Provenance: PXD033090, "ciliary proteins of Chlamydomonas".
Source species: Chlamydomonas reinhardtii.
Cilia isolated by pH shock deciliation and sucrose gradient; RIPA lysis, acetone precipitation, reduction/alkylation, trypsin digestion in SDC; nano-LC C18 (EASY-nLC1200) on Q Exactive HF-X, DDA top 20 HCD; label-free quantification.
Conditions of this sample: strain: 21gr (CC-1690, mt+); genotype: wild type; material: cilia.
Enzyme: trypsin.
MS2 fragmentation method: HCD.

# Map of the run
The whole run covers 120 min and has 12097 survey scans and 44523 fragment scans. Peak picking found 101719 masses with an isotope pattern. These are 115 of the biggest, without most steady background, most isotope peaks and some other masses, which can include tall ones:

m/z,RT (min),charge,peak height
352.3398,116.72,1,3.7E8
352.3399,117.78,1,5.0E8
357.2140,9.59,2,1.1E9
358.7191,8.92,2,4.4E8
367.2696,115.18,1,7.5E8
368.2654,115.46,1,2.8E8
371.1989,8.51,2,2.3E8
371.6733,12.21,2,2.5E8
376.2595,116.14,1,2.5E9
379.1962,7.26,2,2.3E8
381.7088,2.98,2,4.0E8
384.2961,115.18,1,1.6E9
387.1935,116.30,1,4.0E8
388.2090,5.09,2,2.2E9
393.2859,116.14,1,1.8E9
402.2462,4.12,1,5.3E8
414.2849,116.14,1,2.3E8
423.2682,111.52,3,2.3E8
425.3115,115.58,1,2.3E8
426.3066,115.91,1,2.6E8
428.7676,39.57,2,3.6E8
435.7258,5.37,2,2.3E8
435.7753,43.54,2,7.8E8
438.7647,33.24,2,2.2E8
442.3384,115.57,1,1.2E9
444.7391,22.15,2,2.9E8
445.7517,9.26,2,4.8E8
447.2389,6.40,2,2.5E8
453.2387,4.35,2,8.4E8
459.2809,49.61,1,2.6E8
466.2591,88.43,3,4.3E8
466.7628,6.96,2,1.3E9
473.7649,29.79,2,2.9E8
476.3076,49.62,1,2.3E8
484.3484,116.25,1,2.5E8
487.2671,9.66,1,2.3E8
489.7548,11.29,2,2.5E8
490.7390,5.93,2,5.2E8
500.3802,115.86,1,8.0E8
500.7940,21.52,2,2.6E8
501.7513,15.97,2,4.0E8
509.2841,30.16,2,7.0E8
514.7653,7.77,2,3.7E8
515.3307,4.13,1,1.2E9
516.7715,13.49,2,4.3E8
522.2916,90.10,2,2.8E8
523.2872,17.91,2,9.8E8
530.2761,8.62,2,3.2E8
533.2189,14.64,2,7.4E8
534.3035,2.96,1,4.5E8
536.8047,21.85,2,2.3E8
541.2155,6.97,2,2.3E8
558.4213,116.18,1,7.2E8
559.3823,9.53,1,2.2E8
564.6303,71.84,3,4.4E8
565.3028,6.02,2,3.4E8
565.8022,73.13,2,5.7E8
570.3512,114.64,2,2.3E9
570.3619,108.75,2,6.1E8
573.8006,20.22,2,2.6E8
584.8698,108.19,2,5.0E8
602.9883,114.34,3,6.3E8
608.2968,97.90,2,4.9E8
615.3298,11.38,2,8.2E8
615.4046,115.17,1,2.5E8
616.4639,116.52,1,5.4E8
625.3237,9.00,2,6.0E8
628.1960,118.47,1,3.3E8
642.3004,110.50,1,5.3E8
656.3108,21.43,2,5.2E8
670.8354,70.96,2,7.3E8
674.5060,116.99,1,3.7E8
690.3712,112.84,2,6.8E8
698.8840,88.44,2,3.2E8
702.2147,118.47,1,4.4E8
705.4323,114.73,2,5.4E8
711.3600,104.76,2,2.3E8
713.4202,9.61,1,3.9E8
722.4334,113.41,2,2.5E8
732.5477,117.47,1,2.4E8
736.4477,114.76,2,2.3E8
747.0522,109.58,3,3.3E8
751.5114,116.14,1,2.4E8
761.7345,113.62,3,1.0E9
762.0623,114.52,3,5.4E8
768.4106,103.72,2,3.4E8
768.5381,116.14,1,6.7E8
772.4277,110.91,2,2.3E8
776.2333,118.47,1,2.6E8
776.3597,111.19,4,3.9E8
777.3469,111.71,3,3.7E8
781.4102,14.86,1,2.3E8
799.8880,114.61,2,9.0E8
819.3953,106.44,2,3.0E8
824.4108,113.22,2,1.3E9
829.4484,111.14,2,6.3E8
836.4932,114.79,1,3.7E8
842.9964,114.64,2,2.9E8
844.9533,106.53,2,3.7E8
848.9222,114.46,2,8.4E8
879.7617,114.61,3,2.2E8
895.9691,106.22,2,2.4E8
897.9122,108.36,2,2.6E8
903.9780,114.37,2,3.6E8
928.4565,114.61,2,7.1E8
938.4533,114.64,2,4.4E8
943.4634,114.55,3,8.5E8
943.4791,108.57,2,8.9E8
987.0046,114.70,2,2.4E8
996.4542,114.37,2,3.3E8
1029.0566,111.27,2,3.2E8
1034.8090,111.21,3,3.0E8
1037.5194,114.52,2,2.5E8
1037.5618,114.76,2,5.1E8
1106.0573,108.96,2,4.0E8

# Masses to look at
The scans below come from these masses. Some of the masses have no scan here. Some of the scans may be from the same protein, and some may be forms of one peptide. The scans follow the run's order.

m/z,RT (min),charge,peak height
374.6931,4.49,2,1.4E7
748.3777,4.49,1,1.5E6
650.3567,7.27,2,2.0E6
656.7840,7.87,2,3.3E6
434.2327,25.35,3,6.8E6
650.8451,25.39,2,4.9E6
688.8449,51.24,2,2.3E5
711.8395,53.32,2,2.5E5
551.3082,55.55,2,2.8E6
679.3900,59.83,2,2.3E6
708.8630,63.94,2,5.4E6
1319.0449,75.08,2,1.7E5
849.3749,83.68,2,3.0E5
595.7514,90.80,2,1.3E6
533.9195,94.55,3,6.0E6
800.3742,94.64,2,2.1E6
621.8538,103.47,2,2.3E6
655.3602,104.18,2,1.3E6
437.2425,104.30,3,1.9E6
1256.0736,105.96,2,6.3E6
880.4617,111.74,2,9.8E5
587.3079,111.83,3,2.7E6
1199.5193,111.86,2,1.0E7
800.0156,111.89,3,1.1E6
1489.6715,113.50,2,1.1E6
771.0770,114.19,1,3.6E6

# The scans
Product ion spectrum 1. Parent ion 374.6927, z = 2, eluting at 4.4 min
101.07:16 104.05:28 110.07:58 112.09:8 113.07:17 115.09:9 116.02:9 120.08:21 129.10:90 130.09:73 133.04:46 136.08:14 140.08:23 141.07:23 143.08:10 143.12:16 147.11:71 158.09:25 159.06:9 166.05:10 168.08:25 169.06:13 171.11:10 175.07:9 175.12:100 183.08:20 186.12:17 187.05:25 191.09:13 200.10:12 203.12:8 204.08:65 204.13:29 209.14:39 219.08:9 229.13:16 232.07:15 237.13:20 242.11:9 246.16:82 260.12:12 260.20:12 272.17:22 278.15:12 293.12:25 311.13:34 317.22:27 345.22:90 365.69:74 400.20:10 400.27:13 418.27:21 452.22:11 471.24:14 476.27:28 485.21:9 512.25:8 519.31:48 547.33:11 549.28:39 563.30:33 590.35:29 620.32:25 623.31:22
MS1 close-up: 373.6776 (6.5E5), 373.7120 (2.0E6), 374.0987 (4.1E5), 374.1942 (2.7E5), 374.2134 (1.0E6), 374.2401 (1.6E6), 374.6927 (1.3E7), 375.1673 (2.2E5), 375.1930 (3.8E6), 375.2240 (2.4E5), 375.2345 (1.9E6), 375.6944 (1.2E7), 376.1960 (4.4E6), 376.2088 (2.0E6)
Ranked matches:
1. QGSMVAR (almost certain, 99%)
From: Uncharacterized protein (CHLRE_14g613600v5, A0A2K3CXG4)
Ions assigned:
175.12 → y1
345.22 → y3
246.16 → y2
365.69 → precursor-H2O++
563.30 → y5
476.27 → y4
104.05 → Imm-M
168.08 → b2-H2O
620.32 → y6
158.09 → a2
101.07 → a1
229.13 → y2-NH3
169.06 → b2-NH3
485.21 → b5-H2O
112.09 → Imm-R-NH3

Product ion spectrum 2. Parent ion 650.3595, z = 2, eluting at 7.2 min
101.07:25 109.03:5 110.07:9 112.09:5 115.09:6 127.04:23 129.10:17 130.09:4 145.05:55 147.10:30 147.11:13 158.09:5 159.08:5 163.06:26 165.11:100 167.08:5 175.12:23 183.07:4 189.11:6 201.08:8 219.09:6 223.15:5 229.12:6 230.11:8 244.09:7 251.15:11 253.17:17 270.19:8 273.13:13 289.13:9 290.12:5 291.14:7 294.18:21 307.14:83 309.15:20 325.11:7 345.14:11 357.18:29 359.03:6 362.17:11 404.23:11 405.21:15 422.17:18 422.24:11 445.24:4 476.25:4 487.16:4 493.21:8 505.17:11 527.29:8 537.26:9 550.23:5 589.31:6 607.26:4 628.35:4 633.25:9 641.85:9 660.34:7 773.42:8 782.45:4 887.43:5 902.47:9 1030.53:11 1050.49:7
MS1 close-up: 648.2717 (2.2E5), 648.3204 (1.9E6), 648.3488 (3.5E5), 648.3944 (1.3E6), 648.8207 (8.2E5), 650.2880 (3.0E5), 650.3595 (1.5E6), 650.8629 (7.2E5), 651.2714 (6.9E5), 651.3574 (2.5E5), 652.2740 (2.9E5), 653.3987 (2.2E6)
Ranked matches:
1. LRQELAANQTR (highly likely, 90%)
From: Uncharacterized protein (CHLRE_17g723200v5, A0A2K3CQF5)
Ions assigned:
101.07 → Imm-Q
175.12 → y1
253.17 → b2-NH3
404.23 → y3
1030.53 → y9
641.85 → precursor-NH3++
902.47 → y8
270.19 → b2
773.42 → y7
527.29 → b4
660.34 → y6
589.31 → y5
158.09 → y1-NH3
112.09 → Imm-R-NH3
782.45 → b7

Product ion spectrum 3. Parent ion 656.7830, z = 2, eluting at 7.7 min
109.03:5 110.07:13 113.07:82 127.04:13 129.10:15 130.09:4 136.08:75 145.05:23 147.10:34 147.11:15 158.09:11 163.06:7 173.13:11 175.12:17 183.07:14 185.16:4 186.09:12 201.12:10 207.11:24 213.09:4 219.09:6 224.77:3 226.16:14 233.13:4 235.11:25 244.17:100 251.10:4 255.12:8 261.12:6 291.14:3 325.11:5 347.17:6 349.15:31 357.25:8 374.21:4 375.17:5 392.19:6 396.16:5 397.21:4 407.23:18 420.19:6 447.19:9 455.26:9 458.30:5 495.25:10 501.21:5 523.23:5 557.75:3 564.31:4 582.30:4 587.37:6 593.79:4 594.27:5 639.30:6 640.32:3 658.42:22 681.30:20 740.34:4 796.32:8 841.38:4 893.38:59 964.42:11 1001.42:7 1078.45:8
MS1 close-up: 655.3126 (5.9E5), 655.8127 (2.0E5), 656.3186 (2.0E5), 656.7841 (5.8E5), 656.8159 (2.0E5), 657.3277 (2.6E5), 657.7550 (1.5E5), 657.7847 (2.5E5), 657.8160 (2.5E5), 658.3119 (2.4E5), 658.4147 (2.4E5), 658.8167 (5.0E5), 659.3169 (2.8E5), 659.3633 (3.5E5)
Ranked matches:
1. YANAPDSATSC(cam)R (almost certain, 99%)
From: Tyrosine-protein kinase ephrin type A/B receptor-like domain-containing protein (CHLRE_16g650600v5, A8J9H7)
Ions assigned:
136.08 → Imm-Y
893.38 → y8
349.15 → b3
235.11 → b2
207.11 → a2
681.30 → y6
175.12 → y1
964.42 → y9
158.09 → y1-NH3
447.19 → y8++
796.32 → y7
1078.45 → y10
420.19 → b4
392.19 → a4
594.27 → y5
523.23 → y4

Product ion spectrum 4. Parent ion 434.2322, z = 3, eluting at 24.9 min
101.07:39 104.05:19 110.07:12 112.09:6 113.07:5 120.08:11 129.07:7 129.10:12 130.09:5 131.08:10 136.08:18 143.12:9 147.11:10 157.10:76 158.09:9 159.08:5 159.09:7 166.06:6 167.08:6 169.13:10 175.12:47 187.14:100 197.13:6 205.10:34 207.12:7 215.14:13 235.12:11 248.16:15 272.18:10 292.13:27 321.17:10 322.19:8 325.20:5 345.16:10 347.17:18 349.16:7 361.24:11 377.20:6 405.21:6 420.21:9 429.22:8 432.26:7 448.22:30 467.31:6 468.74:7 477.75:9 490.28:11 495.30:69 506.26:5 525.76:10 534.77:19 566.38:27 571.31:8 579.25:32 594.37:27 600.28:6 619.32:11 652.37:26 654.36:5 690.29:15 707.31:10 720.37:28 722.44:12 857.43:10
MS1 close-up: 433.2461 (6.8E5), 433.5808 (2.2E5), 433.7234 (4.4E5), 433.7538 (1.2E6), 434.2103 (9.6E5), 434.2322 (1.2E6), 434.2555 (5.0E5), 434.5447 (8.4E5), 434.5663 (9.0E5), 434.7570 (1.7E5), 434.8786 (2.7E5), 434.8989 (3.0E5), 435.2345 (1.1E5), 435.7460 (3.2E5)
Ranked matches:
1. RPALGVQMTGDR (almost certain, 99%)
From: Uncharacterized protein (CHLRE_14g613600v5, A0A2K3CXG4)
Ions assigned:
495.30 → b5
175.12 → y1
101.07 → Imm-Q
579.25 → y5
448.22 → y4
566.38 → a6
594.37 → b6
104.05 → Imm-M
347.17 → y3
690.29 → y6-NH3
722.44 → b7
707.31 → y6
345.16 → y6-H2O++
158.09 → y1-NH3
112.09 → Imm-R-NH3
467.31 → a5
325.20 → b3
Likely also present: TMGGPHTELAMR, 3+, precursor 434.21. Ions: y3 377.20, y4 490.28, y5 619.32, y6 720.37, y7 857.43

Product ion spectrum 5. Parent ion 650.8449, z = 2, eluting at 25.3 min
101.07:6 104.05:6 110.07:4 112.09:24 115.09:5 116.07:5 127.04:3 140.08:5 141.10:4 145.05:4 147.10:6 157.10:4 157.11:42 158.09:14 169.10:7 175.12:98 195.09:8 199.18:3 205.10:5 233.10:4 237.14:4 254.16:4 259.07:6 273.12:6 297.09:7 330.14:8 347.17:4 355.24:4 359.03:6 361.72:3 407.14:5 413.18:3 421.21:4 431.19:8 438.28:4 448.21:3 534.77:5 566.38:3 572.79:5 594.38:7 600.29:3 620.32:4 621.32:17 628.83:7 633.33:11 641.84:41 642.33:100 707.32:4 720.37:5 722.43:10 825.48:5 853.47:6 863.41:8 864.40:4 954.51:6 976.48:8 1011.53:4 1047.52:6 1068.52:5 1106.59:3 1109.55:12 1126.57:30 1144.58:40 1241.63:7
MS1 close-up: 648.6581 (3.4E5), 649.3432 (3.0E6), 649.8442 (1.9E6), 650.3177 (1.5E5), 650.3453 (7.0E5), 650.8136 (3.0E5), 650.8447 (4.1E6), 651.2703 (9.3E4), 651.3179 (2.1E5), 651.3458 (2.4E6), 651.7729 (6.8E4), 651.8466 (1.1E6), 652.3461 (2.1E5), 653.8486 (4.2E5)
Same neutral mass as scan 4, in a different charge state and at about the same time. The peaks in common include scan 4's b6, b7, y1, y3, y4 and y6.
Ranked matches:
1. RPALGVQMTGDR (almost certain, 99%)
From: Uncharacterized protein (CHLRE_14g613600v5, A0A2K3CXG4)
Ions assigned:
642.33 → precursor-NH3++
175.12 → y1
157.11 → y1-H2O
641.84 → precursor-H2O++
1144.58 → y11
1126.57 → b11
112.09 → Imm-R-NH3
158.09 → y1-NH3
1109.55 → b11-NH3
722.43 → b7
863.41 → y8
330.14 → y3-NH3
976.48 → y9
431.19 → y4-NH3
169.10 → int PA
594.38 → b6
853.47 → b8
104.05 → Imm-M
273.12 → y2-NH3
954.51 → b9
101.07 → Imm-Q
1047.52 → y10
825.48 → a8
572.79 → y11++
205.10 → int MT-CO
254.16 → b2
157.10 → int GV
438.28 → b4
347.17 → y3
233.10 → int MT
141.10 → int PA-CO
237.14 → b2-NH3
707.32 → y6
1011.53 → b10
566.38 → a6
361.72 → b7++
448.21 → y4

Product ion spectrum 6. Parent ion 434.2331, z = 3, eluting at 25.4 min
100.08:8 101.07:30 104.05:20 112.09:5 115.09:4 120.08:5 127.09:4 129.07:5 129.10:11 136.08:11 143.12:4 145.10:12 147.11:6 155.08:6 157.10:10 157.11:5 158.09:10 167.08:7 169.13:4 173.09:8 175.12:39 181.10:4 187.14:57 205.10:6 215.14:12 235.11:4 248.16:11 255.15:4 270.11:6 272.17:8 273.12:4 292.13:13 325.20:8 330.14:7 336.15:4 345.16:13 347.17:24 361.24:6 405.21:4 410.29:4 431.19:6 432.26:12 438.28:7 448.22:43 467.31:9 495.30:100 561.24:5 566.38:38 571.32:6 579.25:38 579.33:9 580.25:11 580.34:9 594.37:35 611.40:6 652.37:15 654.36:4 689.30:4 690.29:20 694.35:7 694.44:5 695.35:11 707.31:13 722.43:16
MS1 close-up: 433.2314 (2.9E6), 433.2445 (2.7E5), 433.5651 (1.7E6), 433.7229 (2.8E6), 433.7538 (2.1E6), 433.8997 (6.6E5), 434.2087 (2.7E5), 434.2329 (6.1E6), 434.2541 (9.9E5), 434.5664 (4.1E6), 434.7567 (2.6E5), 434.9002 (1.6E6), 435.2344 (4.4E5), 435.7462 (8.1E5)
Same neutral mass as scan 5, in a different charge state and at about the same time. Recurring here: scan 5's b4, b6, b7, y1, y3, y4 and y6.
Ranked matches:
1. RPALGVQMTGDR (almost certain, 99%)
From: Uncharacterized protein (CHLRE_14g613600v5, A0A2K3CXG4)
Ions assigned:
495.30 → b5
448.22 → y4
175.12 → y1
566.38 → a6
579.25 → y5
594.37 → b6
101.07 → Imm-Q
347.17 → y3
104.05 → Imm-M
690.29 → y6-NH3
722.43 → b7
345.16 → y6-H2O++
707.31 → y6
129.10 → int GV-CO
158.09 → y1-NH3
157.10 → int GV
467.31 → a5
325.20 → b3
330.14 → y3-NH3
438.28 → b4
431.19 → y4-NH3
561.24 → y5-H2O
694.44 → a7
157.11 → y1-H2O
112.09 → Imm-R-NH3
410.29 → a4
689.30 → y6-H2O
273.12 → y2-NH3

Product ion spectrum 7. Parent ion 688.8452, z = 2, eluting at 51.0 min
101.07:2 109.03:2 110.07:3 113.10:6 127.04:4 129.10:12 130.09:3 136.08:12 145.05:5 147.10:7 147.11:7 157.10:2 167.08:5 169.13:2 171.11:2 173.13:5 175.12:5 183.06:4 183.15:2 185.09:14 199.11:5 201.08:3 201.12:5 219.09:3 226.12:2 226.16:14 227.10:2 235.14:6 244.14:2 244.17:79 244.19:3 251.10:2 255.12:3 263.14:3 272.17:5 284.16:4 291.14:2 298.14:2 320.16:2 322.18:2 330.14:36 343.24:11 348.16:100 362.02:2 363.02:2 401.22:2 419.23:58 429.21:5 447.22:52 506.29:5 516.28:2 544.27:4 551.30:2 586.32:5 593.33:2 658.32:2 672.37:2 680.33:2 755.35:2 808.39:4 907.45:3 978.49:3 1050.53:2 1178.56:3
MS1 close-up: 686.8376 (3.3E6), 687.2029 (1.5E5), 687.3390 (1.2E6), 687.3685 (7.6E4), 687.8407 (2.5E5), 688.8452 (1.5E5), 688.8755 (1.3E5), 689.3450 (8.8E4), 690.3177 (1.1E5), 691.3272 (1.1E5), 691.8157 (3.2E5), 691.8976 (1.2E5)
Ranked matches:
1. TPEAAVQEFQTR (highly likely, 90%)
From: Uncharacterized protein (CHLRE_10g444150v5, A8IHZ7)
Ions assigned:
199.11 → b2
175.12 → y1
808.39 → y6
978.49 → y8
907.45 → y7
1178.56 → y10
101.07 → Imm-Q
680.33 → y5
551.30 → y4
171.11 → a2

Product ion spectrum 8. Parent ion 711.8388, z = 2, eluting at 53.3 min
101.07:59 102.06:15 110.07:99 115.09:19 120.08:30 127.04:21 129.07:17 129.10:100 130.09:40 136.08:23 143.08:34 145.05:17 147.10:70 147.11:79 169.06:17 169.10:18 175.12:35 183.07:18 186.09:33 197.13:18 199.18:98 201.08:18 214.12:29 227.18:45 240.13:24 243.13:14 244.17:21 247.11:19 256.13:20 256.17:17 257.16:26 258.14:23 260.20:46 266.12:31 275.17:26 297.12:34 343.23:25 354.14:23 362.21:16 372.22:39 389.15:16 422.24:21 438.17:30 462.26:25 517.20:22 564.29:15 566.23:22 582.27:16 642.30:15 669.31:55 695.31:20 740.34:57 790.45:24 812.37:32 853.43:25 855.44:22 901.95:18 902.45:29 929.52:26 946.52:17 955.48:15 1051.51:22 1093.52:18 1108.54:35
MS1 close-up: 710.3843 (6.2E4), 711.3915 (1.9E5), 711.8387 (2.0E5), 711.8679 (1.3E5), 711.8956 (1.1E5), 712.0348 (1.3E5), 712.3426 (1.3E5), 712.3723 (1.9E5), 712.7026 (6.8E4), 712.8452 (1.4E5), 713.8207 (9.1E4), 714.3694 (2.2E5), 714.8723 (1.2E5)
Ranked matches:
1. EGQGPTLASC(cam)FQK (almost certain, 99%)
From: ABM domain-containing protein (CHLRE_03g196550v5, A0A2K3DYN5)
Ions assigned:
129.10 → y1-H2O
147.11 → y1
101.07 → Imm-Q
740.34 → y6
669.31 → y5
130.09 → y1-NH3
1108.54 → y10
297.12 → b3-H2O
120.08 → Imm-F
257.16 → y2-H2O
275.17 → y2
853.43 → y7
354.14 → b4-H2O
258.14 → y2-NH3
422.24 → y3
256.13 → int GPT
169.06 → b2-H2O
582.27 → y4
102.06 → a1

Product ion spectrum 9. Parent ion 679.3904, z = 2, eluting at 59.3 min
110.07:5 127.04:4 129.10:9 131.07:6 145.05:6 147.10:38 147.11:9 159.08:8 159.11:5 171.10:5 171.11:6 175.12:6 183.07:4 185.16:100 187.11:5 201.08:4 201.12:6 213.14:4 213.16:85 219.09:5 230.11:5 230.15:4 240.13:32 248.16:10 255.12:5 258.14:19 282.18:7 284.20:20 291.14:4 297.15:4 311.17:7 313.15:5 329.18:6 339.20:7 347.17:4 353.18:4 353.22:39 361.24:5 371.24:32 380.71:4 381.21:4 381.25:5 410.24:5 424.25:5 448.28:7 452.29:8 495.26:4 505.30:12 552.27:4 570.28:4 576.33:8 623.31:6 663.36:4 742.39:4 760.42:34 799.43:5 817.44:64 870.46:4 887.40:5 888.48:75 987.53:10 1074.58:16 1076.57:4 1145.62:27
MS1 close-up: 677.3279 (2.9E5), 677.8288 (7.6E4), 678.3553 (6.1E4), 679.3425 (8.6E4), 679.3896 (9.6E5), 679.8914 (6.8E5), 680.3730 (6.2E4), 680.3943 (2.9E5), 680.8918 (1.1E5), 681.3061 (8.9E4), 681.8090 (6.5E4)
Ranked matches:
1. LVASVAGPSAGSITK (almost certain, 99%)
From: Uncharacterized protein (CHLRE_17g723200v5, A0A2K3CQF5)
Ions assigned:
185.16 → a2
213.16 → b2
888.48 → y10
817.44 → y9
353.22 → b4-H2O
760.42 → y8
240.13 → int VAS-H2O
1145.62 → y13
284.20 → b3
258.14 → int VAS
1074.58 → y12
505.30 → y5
248.16 → y2
129.10 → y1-H2O
147.11 → y1
576.33 → y6
452.29 → b5-H2O
159.08 → int AS
448.28 → y4
329.18 → int ASVA
201.12 → int SI
171.11 → int VA
313.15 → int AGPS
187.11 → int SV
361.24 → y3
159.11 → int SV-CO
799.43 → y9-H2O
380.71 → y8++
230.15 → y2-H2O
870.46 → y10-H2O

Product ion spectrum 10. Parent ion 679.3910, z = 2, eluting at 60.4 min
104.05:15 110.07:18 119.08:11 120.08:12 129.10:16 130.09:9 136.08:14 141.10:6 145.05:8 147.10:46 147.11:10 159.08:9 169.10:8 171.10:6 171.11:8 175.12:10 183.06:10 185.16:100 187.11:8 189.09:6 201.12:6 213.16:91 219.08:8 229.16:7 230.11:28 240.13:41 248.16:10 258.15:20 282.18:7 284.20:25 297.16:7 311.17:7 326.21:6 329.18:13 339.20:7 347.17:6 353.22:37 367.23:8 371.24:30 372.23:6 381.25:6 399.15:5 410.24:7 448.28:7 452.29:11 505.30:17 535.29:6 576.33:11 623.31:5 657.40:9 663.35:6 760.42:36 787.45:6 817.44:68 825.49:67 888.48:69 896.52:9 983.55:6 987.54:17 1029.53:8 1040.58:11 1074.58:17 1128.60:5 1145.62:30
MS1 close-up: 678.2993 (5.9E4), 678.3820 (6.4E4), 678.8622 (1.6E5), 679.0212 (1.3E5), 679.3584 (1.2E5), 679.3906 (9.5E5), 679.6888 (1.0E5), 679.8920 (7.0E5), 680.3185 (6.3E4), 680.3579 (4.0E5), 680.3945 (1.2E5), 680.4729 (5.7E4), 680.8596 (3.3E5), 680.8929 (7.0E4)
Same precursor as scan 9. Shared peaks include scan 9's y4, y5, y6, y8, y9, y10, y12 and y13.
Ranked matches:
1. LVASVAGPSAGSITK (almost certain, 99%)
From: Uncharacterized protein (CHLRE_17g723200v5, A0A2K3CQF5)
Ions assigned:
185.16 → a2
213.16 → b2
888.48 → y10
817.44 → y9
240.13 → int VAS-H2O
353.22 → b4-H2O
760.42 → y8
1145.62 → y13
284.20 → b3
258.15 → int VAS
987.54 → y11
1074.58 → y12
505.30 → y5
129.10 → y1-H2O
329.18 → int ASVA
576.33 → y6
452.29 → b5-H2O
147.11 → y1
248.16 → y2
130.09 → y1-NH3
159.08 → int AS
171.11 → int VA
187.11 → int SV
169.10 → int SV-H2O
448.28 → y4
201.12 → int SI
Likely also present: TSMGSAPAGAAAVIR, 2+, precursor 680.36. Ions: y1 175.12, b2 189.09, y7 657.40, y9 825.49, y10 896.52, y12 1040.58

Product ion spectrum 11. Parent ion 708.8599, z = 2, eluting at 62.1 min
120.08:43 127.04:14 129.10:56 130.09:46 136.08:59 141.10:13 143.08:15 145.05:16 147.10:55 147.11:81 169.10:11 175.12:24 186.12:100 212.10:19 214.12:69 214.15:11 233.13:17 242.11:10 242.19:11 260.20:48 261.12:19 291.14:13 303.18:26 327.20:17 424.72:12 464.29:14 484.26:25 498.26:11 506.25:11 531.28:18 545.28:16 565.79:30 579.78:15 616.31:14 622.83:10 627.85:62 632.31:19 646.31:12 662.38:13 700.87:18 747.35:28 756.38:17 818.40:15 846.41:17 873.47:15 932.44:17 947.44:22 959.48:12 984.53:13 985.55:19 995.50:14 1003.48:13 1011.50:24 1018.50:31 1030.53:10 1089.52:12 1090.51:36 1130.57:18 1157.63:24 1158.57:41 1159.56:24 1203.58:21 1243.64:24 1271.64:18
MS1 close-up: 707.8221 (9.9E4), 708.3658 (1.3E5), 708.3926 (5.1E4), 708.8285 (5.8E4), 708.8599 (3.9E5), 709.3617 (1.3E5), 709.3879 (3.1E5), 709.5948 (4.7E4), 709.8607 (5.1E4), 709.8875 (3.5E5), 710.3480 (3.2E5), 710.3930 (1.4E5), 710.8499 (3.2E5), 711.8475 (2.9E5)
Ranked matches:
1. NVLSANATDLDAGR (almost certain, 99%)
From: Uncharacterized protein (CHLRE_14g613600v5, A0A2K3CXG4)
Ions assigned:
186.12 → a2
214.12 → b2
1090.51 → y11
747.35 → y7
303.18 → y3
175.12 → y1
1203.58 → y12
531.28 → y5
932.44 → y9
327.20 → b3
818.40 → y8
1003.48 → y10
646.31 → y6

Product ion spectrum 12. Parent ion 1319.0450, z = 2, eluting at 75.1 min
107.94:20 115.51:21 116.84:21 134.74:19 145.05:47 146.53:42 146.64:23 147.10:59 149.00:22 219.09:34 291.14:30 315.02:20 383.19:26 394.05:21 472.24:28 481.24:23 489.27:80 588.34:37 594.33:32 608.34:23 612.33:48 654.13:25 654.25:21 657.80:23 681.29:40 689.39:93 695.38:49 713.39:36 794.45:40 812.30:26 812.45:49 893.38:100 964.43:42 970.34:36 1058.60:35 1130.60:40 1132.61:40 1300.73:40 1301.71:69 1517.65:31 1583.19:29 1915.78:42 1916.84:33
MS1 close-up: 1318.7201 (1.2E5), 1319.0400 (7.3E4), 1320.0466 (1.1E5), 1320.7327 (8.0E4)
Against scan 3, this peptide measures about 1324.52 Da heavier. Shared peaks include scan 3's y6, y8 and y9.
Ranked matches:
1. TGSSQC(cam)TPC(cam)AAGFYANAPDSATSC(cam)R (about even, 60%)
From: Tyrosine-protein kinase ephrin type A/B receptor-like domain-containing protein (CHLRE_16g650600v5, A8J9H7), if the peptide is right
Ions assigned:
893.38 → y8
964.43 → y9
1915.78 → y18
681.29 → y6

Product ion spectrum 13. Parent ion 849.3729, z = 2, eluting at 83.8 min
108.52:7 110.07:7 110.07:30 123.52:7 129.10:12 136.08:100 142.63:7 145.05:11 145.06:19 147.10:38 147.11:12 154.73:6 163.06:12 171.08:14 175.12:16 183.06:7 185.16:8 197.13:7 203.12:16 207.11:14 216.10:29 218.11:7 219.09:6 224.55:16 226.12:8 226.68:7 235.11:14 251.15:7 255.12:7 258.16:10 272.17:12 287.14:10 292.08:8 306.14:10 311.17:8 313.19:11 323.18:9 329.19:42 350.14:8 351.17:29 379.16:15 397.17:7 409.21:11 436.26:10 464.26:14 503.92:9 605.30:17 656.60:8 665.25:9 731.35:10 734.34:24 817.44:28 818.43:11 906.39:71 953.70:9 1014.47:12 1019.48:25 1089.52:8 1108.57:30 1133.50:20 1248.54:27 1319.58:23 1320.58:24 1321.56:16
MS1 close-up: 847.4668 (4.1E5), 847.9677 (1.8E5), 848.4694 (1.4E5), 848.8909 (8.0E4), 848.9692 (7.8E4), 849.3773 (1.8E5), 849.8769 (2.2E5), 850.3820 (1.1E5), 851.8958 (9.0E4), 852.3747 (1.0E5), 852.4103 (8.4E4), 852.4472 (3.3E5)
Ranked matches:
1. SGAYADNLGDEFEGPR (almost certain, 99%)
From: Tyrosine-protein kinase ephrin type A/B receptor-like domain-containing protein (CHLRE_16g650600v5, A8J9H7)
Ions assigned:
136.08 → Imm-Y
906.39 → y8
329.19 → y3
216.10 → b3
1248.54 → y11
1019.48 → y9
1320.58 → y12 iso1
734.34 → y6
1319.58 → y12
145.06 → b2
605.30 → y5
175.12 → y1
379.16 → b4
235.11 → int AY
207.11 → int AY-CO
272.17 → y2
306.14 → int AYA

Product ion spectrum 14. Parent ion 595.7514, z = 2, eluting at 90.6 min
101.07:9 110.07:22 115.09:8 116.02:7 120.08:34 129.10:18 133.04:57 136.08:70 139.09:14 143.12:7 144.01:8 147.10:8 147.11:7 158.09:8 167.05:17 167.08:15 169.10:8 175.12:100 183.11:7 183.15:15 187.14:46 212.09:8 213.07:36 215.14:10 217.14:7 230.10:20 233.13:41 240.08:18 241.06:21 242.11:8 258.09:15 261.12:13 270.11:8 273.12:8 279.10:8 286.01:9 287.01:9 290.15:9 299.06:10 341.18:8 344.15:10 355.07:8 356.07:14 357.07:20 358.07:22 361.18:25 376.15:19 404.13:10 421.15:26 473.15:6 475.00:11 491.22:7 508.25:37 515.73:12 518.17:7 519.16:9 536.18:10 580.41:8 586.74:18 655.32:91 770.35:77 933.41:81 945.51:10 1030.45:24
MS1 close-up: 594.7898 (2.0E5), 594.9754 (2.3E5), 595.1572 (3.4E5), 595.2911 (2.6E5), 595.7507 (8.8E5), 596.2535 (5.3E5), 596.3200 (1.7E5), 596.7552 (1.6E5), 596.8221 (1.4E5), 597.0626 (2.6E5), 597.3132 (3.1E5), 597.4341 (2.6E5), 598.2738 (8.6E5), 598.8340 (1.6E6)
Ranked matches:
1. C(cam)PYDFFADR (almost certain, 99%)
From: Tyrosine-protein kinase ephrin type A/B receptor-like domain-containing protein (CHLRE_16g650600v5, A8J9H7)
Ions assigned:
175.12 → y1
655.32 → y5
933.41 → y7
770.35 → y6
136.08 → Imm-Y
133.04 → a1
233.13 → int PY-CO
508.25 → y4
120.08 → Imm-F
421.15 → b3
361.18 → y3
1030.45 → y8
230.10 → a2
376.15 → int PYD
240.08 → b2-H2O
586.74 → precursor-H2O++
258.09 → b2
261.12 → int PY
515.73 → y8++
536.18 → b4
344.15 → y3-NH3
290.15 → y2
273.12 → y2-NH3
158.09 → y1-NH3
279.10 → int YD
518.17 → b4-H2O
491.22 → y4-NH3

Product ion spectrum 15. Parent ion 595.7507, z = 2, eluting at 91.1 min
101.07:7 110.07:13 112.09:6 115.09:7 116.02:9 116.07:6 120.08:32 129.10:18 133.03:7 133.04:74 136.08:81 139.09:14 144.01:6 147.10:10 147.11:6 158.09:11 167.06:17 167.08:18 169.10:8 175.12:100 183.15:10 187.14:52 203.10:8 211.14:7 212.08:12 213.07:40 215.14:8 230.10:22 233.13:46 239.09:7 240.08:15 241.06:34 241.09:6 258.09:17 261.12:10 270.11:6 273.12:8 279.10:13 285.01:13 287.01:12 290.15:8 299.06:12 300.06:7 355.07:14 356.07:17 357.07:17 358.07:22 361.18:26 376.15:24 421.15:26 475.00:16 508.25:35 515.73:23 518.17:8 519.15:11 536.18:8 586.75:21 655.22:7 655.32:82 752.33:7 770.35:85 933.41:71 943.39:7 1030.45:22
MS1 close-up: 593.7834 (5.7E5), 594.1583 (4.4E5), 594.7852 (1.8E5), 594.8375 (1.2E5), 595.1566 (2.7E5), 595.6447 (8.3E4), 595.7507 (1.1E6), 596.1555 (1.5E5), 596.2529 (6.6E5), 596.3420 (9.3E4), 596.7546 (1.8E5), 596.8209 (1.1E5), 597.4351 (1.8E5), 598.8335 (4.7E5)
Same precursor as scan 14. The peaks in common include that scan's y2, y3, y4, y5, y6, y7, y8 and y8++.
Ranked matches:
1. C(cam)PYDFFADR (almost certain, 99%)
From: Tyrosine-protein kinase ephrin type A/B receptor-like domain-containing protein (CHLRE_16g650600v5, A8J9H7)
Ions assigned:
175.12 → y1
770.35 → y6
655.32 → y5
136.08 → Imm-Y
133.04 → a1
933.41 → y7
233.13 → int PY-CO
508.25 → y4
120.08 → Imm-F
361.18 → y3
421.15 → b3
376.15 → int PYD
515.73 → y8++
1030.45 → y8
230.10 → a2
586.75 → precursor-H2O++
258.09 → b2
240.08 → b2-H2O
279.10 → int YD
158.09 → y1-NH3
261.12 → int PY
536.18 → b4
290.15 → y2
273.12 → y2-NH3
518.17 → b4-H2O
752.33 → y6-H2O
112.09 → Imm-R-NH3

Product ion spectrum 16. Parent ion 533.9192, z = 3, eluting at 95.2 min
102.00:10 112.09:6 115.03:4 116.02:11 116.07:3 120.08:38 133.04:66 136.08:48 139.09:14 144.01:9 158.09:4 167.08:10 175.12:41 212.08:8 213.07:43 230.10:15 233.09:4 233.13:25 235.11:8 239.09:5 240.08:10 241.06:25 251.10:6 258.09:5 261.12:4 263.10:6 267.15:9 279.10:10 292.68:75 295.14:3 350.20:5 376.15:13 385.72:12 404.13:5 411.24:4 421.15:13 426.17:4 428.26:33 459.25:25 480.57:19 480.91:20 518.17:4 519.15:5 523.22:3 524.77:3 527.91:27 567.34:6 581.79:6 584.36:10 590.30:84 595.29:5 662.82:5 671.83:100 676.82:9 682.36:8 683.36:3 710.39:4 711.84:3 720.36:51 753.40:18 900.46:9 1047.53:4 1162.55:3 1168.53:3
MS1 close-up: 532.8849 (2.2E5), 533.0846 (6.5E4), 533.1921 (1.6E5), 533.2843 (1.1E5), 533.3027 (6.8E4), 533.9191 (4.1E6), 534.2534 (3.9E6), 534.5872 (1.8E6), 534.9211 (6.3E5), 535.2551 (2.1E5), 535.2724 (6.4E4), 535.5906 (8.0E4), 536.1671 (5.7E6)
Against scan 14, the neutral mass is about 409.25 Da heavier. The peaks in common include that scan's b2, b3 and y1. Moved by the same mass, divided by the ion's charge: scan 14's y8++ to 720.36 (y12++ here).
Ranked matches:
1. C(cam)PYDFFADRPGVR (almost certain, 99%)
From: Tyrosine-protein kinase ephrin type A/B receptor-like domain-containing protein (CHLRE_16g650600v5, A8J9H7)
Ions assigned:
671.83 → y11++
590.30 → y10++
292.68 → y5++
133.04 → a1
720.36 → y12++
136.08 → Imm-Y
175.12 → y1
120.08 → Imm-F
428.26 → y4
527.91 → precursor-H2O+++
233.13 → int PY-CO
459.25 → y8++
480.91 → y12+++ iso1
480.57 → y12+++
753.40 → y7-NH3
230.10 → a2
376.15 → int PYD
421.15 → b3
385.72 → y7++
240.08 → b2-H2O
584.36 → y5
279.10 → int YD
900.46 → y8-NH3
267.15 → int FF-CO
235.11 → int DF-CO
682.36 → y6-NH3
567.34 → y5-NH3
263.10 → int DF
581.79 → y10-NH3++
251.10 → int YD-CO
112.09 → Imm-R-NH3
258.09 → b2
350.20 → y6++
662.82 → y11-H2O++
1047.53 → y9-NH3
261.12 → int PY
518.17 → b4-H2O
411.24 → y4-NH3
158.09 → y1-NH3
523.22 → int PYDF
295.14 → int FF
711.84 → y12-NH3++

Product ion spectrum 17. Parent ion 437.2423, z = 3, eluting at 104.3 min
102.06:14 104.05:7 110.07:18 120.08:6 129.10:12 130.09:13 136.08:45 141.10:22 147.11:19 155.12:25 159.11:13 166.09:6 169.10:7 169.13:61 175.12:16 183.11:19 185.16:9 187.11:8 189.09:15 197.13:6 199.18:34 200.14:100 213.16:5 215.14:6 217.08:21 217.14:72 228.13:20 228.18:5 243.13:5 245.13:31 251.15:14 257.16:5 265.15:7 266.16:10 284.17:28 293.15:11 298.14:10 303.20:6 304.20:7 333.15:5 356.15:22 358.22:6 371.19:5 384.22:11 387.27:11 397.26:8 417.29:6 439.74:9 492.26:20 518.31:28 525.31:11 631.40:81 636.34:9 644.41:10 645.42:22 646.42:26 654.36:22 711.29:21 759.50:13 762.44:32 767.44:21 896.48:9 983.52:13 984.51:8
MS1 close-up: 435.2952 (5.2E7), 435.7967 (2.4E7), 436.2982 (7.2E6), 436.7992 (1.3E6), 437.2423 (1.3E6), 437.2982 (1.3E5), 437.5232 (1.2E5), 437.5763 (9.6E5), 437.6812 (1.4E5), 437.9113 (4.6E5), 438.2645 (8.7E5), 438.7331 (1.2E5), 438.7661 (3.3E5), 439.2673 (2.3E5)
Ranked matches:
1. NIVSELEQLHK (almost certain, 99%)
From: Uncharacterized protein (CHLRE_17g723200v5, A0A2K3CQF5)
Ions assigned:
200.14 → a2
284.17 → y2
654.36 → y5
767.44 → y6
492.26 → y8++
228.13 → b2
147.11 → y1
110.07 → Imm-H
102.06 → Imm-E
983.52 → y8
130.09 → y1-NH3
129.10 → y1-H2O
525.31 → y4
384.22 → y6++
266.16 → y2-H2O
439.74 → y7-H2O++
896.48 → y7
636.34 → y5-H2O
397.26 → y3
371.19 → int LEQ

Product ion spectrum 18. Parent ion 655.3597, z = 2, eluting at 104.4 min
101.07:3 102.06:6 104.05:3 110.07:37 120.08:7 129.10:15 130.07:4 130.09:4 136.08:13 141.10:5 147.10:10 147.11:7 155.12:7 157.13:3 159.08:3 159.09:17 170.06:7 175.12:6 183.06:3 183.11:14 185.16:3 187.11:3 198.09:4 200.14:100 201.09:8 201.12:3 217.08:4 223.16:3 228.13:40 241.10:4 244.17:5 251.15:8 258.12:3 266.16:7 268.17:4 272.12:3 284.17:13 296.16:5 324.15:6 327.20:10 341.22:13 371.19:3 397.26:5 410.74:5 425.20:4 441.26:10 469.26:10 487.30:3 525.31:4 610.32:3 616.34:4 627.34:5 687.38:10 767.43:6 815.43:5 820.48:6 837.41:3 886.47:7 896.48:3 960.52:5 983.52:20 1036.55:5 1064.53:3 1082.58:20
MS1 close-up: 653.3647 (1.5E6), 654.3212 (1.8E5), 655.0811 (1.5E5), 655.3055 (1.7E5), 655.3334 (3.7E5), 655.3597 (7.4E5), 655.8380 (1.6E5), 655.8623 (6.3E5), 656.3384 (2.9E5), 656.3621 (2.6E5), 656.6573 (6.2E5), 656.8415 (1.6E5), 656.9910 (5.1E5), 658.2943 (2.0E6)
The same neutral mass as scan 17, at another charge and at about the same time. Recurring here: scan 17's b2, y1, y2, y3, y4, y6, y7 and y8.
Ranked matches:
1. NIVSELEQLHK (almost certain, 99%)
From: Uncharacterized protein (CHLRE_17g723200v5, A0A2K3CQF5)
Ions assigned:
200.14 → a2
228.13 → b2
110.07 → Imm-H
1082.58 → y9
983.52 → y8
129.10 → y1-H2O
284.17 → y2
327.20 → b3
251.15 → int LH
266.16 → y2-H2O
147.11 → y1
767.43 → y6
102.06 → Imm-E
397.26 → y3
217.08 → int SE
525.31 → y4
130.09 → y1-NH3
187.11 → int VS
223.16 → int LH-CO
371.19 → int LEQ
101.07 → Imm-Q
896.48 → y7

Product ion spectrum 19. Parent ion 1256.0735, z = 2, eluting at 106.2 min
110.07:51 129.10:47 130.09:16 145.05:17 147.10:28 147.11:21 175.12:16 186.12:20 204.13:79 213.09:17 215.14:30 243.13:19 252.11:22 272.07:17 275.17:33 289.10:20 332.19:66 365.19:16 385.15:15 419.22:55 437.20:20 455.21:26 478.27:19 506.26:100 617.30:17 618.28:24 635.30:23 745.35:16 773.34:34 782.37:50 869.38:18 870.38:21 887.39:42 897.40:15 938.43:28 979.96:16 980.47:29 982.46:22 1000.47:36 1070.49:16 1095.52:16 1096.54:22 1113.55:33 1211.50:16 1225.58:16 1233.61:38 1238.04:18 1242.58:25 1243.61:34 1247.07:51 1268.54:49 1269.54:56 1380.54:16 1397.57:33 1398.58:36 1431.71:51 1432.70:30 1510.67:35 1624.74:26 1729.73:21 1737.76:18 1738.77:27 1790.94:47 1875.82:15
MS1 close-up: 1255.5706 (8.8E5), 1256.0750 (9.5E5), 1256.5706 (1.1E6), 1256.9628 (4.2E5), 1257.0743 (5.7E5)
Ranked matches: no confident match

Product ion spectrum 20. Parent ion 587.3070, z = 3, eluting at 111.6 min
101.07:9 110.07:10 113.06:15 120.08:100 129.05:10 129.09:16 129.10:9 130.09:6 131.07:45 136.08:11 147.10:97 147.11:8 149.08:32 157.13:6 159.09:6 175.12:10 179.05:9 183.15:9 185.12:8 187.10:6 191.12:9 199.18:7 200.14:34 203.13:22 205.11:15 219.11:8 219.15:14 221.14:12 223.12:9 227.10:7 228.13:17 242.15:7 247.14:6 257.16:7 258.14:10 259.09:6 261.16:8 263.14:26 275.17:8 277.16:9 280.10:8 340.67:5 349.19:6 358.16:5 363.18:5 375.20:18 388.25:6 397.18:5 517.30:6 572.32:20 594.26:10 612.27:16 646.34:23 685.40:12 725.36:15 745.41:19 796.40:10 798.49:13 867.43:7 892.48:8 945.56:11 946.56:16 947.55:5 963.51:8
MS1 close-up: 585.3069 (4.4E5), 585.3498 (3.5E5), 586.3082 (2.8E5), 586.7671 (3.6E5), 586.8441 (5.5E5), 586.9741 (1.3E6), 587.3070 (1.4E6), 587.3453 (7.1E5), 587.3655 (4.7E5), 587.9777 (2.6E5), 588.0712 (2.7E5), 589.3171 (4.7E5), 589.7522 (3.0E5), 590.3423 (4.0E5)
Ranked matches:
1. ASHTSQLAAFVEELQK isolated at M+1 (almost certain, 99%)
From: Uncharacterized protein (CHLRE_17g723200v5, A0A2K3CQF5)
Ions assigned:
120.08 → Imm-F
646.34 → y5
745.41 → y6
612.27 → b6
725.36 → b7
258.14 → y2-NH3
110.07 → Imm-H
594.26 → b6-H2O
796.40 → b8
129.10 → y1-H2O
101.07 → Imm-Q
963.51 → y8
892.48 → y7
275.17 → y2
147.11 → y1
867.43 → b9
257.16 → y2-H2O
517.30 → y4
130.09 → y1-NH3
388.25 → y3
363.18 → b7++
397.18 → b4

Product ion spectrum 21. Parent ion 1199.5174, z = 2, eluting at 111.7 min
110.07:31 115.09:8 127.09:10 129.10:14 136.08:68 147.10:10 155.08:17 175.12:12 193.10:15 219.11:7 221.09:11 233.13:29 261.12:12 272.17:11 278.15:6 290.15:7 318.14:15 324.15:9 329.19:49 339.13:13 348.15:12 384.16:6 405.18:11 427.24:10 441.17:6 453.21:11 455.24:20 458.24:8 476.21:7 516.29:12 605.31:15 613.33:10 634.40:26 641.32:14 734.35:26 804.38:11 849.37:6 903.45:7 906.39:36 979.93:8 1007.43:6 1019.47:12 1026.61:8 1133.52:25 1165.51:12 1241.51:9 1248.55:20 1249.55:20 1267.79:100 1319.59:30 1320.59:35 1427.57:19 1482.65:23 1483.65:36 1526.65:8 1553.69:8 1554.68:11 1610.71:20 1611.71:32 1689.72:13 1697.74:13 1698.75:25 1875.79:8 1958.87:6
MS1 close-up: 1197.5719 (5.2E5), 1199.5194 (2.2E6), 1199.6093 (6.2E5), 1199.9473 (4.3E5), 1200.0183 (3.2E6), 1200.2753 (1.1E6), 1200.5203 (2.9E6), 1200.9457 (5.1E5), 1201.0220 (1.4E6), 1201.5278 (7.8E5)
Relative to scan 13, the neutral mass is about 700.29 Da heavier. Shared peaks include scan 13's y2, y3, y5, y6, y8, y9, y11 and y12.
Ranked matches:
1. GYYGPYSGAYADNLGDEFEGPR (almost certain, 99%)
From: Tyrosine-protein kinase ephrin type A/B receptor-like domain-containing protein (CHLRE_16g650600v5, A8J9H7)
Ions assigned:
136.08 → Imm-Y
329.19 → y3
906.39 → y8
1483.65 → y13 iso1
1320.59 → y12 iso1
1611.71 → y15 iso1
1319.59 → y12
734.35 → y6
1698.75 → y16 iso1
1133.52 → y10
1482.65 → y13
1249.55 → y11 iso1
1610.71 → y15
1248.55 → y11
318.14 → int YGP
605.31 → y5
193.10 → a2
1697.74 → y16
175.12 → y1
348.15 → int PYS
1019.47 → y9
221.09 → b2
405.18 → int GPYS
1554.68 → y14 iso1
272.17 → y2
1553.69 → y14
458.24 → y4
476.21 → int PYSGA
849.37 → y7
384.16 → b3

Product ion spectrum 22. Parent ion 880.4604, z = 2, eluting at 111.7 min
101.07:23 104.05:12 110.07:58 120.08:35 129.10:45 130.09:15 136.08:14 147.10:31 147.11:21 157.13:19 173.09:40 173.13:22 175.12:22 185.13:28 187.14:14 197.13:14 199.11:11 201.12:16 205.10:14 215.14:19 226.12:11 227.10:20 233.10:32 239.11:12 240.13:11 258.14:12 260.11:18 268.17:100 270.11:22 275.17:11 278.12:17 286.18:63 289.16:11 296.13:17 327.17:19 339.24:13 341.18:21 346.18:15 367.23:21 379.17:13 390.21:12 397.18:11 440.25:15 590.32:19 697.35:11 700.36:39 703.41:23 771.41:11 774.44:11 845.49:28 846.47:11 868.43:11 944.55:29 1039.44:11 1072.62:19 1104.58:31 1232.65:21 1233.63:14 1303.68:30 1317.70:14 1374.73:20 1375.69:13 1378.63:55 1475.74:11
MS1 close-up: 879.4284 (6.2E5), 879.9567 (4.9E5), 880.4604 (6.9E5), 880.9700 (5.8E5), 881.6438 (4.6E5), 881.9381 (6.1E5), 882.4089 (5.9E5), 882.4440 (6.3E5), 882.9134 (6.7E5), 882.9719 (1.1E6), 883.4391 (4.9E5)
Ranked matches:
1. ASHTSQLAAFVEELQK isolated at M+1 (more likely than not, 70%)
From: Uncharacterized protein (CHLRE_17g723200v5, A0A2K3CQF5), if the peptide is right
Ions assigned:
110.07 → Imm-H
129.10 → y1-H2O
120.08 → Imm-F
101.07 → Imm-Q
147.11 → y1
296.13 → b3
278.12 → b3-H2O
130.09 → y1-NH3
379.17 → b4-H2O
258.14 → y2-NH3
397.18 → b4
275.17 → y2

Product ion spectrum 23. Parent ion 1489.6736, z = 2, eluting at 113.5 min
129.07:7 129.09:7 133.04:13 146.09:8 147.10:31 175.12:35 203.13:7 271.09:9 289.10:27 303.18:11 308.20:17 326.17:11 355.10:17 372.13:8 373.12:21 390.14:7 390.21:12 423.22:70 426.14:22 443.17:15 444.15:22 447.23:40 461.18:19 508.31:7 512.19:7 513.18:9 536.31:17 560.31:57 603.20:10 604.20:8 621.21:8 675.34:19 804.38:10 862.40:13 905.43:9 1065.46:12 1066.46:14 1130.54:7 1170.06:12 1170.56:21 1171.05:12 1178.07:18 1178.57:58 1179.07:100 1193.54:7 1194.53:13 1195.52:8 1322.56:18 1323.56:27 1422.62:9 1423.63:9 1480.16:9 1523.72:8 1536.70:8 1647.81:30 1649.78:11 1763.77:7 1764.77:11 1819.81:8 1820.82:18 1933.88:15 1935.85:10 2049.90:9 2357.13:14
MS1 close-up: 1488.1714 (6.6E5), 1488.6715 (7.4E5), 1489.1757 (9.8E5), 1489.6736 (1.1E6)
Ranked matches:
1. QC(cam)TAC(cam)PPLDLGGGNLVEQ(deam)C(cam)TEDLGSQR isolated at M+2 (about even, 55%)
2. QC(cam)TAC(cam)PPLDLGGGN(deam)LVEQC(cam)TEDLGSQR isolated at M+2 (less likely, 20%)
3. QC(cam)TAC(cam)PPLDLGGGNLVEQC(cam)TEDLGSQR isolated at M+3 (less likely, 15%)
The 1 Da shift has two readings: isotope or deamidation.
From: Tyrosine-protein kinase ephrin type A/B receptor-like domain-containing protein (CHLRE_16g650600v5, A8J9H7)
Ions assigned (first sequence):
1179.07 → y22++ iso1
423.22 → int PPLD
1178.57 → y22++
560.31 → y5
447.23 → y4
175.12 → y1
1323.56 → y11
289.10 → b2
444.15 → b4-NH3
1170.56 → y22-NH3++ iso1
373.12 → b3-NH3
675.34 → y6
461.18 → b4
1820.82 → y17
536.31 → int PPLDL
308.20 → int PPL
443.17 → b4-H2O
1933.88 → y18
1066.46 → y9 iso1
133.04 → Imm-C(cam)
390.21 → y3
1170.06 → y22-NH3++
1065.46 → y9
1764.77 → y16 iso1
303.18 → y2
326.17 → int PLD
804.38 → y7
603.20 → b5-H2O
905.43 → y8
1423.63 → b14-H2O
1422.62 → y12
1480.16 → precursor-NH3++
271.09 → b2-H2O
372.13 → b3-H2O
1195.52 → b11-H2O
1536.70 → b15-H2O
604.20 → b5-NH3
621.21 → b5
390.14 → b3
1763.77 → y16

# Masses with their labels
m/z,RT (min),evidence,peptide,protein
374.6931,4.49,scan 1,QGSMVAR,Uncharacterized protein (A0A2K3CXG4)
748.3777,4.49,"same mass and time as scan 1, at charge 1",QGSMVAR,Uncharacterized protein (A0A2K3CXG4)
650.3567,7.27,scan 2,LRQELAANQTR,Uncharacterized protein (A0A2K3CQF5)
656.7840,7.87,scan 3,YANAPDSATSC(cam)R,Tyrosine-protein kinase ephrin type A/B receptor-like domain-containing protein (A8J9H7)
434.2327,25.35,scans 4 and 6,RPALGVQMTGDR,Uncharacterized protein (A0A2K3CXG4)
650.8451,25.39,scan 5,RPALGVQMTGDR,Uncharacterized protein (A0A2K3CXG4)
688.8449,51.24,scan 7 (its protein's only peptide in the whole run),TPEAAVQEFQTR,Uncharacterized protein (A8IHZ7) (rests on one peptide)
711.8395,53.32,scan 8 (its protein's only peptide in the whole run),EGQGPTLASC(cam)FQK,ABM domain-containing protein (A0A2K3DYN5) (rests on one peptide)
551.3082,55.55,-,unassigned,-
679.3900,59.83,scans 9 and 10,LVASVAGPSAGSITK,Uncharacterized protein (A0A2K3CQF5)
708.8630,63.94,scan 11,NVLSANATDLDAGR,Uncharacterized protein (A0A2K3CXG4)
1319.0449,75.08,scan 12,TGSSQC(cam)TPC(cam)AAGFYANAPDSATSC(cam)R (uncertain),"Tyrosine-protein kinase ephrin type A/B receptor-like domain-containing protein (A8J9H7), if the peptide is right"
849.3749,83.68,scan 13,SGAYADNLGDEFEGPR,Tyrosine-protein kinase ephrin type A/B receptor-like domain-containing protein (A8J9H7)
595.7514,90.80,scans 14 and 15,C(cam)PYDFFADR,Tyrosine-protein kinase ephrin type A/B receptor-like domain-containing protein (A8J9H7)
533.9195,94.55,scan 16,C(cam)PYDFFADRPGVR,Tyrosine-protein kinase ephrin type A/B receptor-like domain-containing protein (A8J9H7)
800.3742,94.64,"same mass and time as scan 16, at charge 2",C(cam)PYDFFADRPGVR,Tyrosine-protein kinase ephrin type A/B receptor-like domain-containing protein (A8J9H7)
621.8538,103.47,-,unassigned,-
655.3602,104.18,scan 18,NIVSELEQLHK,Uncharacterized protein (A0A2K3CQF5)
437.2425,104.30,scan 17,NIVSELEQLHK,Uncharacterized protein (A0A2K3CQF5)
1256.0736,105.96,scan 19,unassigned,-
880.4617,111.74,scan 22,ASHTSQLAAFVEELQK isolated at M+1 (uncertain),"Uncharacterized protein (A0A2K3CQF5), if the peptide is right"
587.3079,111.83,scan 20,ASHTSQLAAFVEELQK isolated at M+1,Uncharacterized protein (A0A2K3CQF5)
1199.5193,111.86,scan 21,GYYGPYSGAYADNLGDEFEGPR,Tyrosine-protein kinase ephrin type A/B receptor-like domain-containing protein (A8J9H7)
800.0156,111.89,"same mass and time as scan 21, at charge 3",GYYGPYSGAYADNLGDEFEGPR,Tyrosine-protein kinase ephrin type A/B receptor-like domain-containing protein (A8J9H7)
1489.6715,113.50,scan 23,QC(cam)TAC(cam)PPLDLGGGNLVEQ(deam)C(cam)TEDLGSQR isolated at M+2 (uncertain),Tyrosine-protein kinase ephrin type A/B receptor-like domain-containing protein (A8J9H7)
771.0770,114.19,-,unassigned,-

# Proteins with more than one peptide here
- Scans 1, 4, 5, 6 and 11: 3 peptides of Uncharacterized protein (CHLRE_14g613600v5, A0A2K3CXG4). These scans cover residues 26-37, 112-125 and 132-138 of its 148 residues.
- Scans 2, 9, 10, 17, 18 and 20: 4 peptides of Uncharacterized protein (CHLRE_17g723200v5, A0A2K3CQF5). These scans cover residues 85-99, 225-235, 275-290 and 393-403 of its 443 residues. Scan 22 may belong here too.
- Scans 3, 13, 14, 15, 16, 21 and 23: 6 peptides of Tyrosine-protein kinase ephrin type A/B receptor-like domain-containing protein (CHLRE_16g650600v5, A8J9H7). These scans cover residues 1755-1766, 1771-1792 and 1797-1836 of its 1987 residues. Scan 12 may belong here too.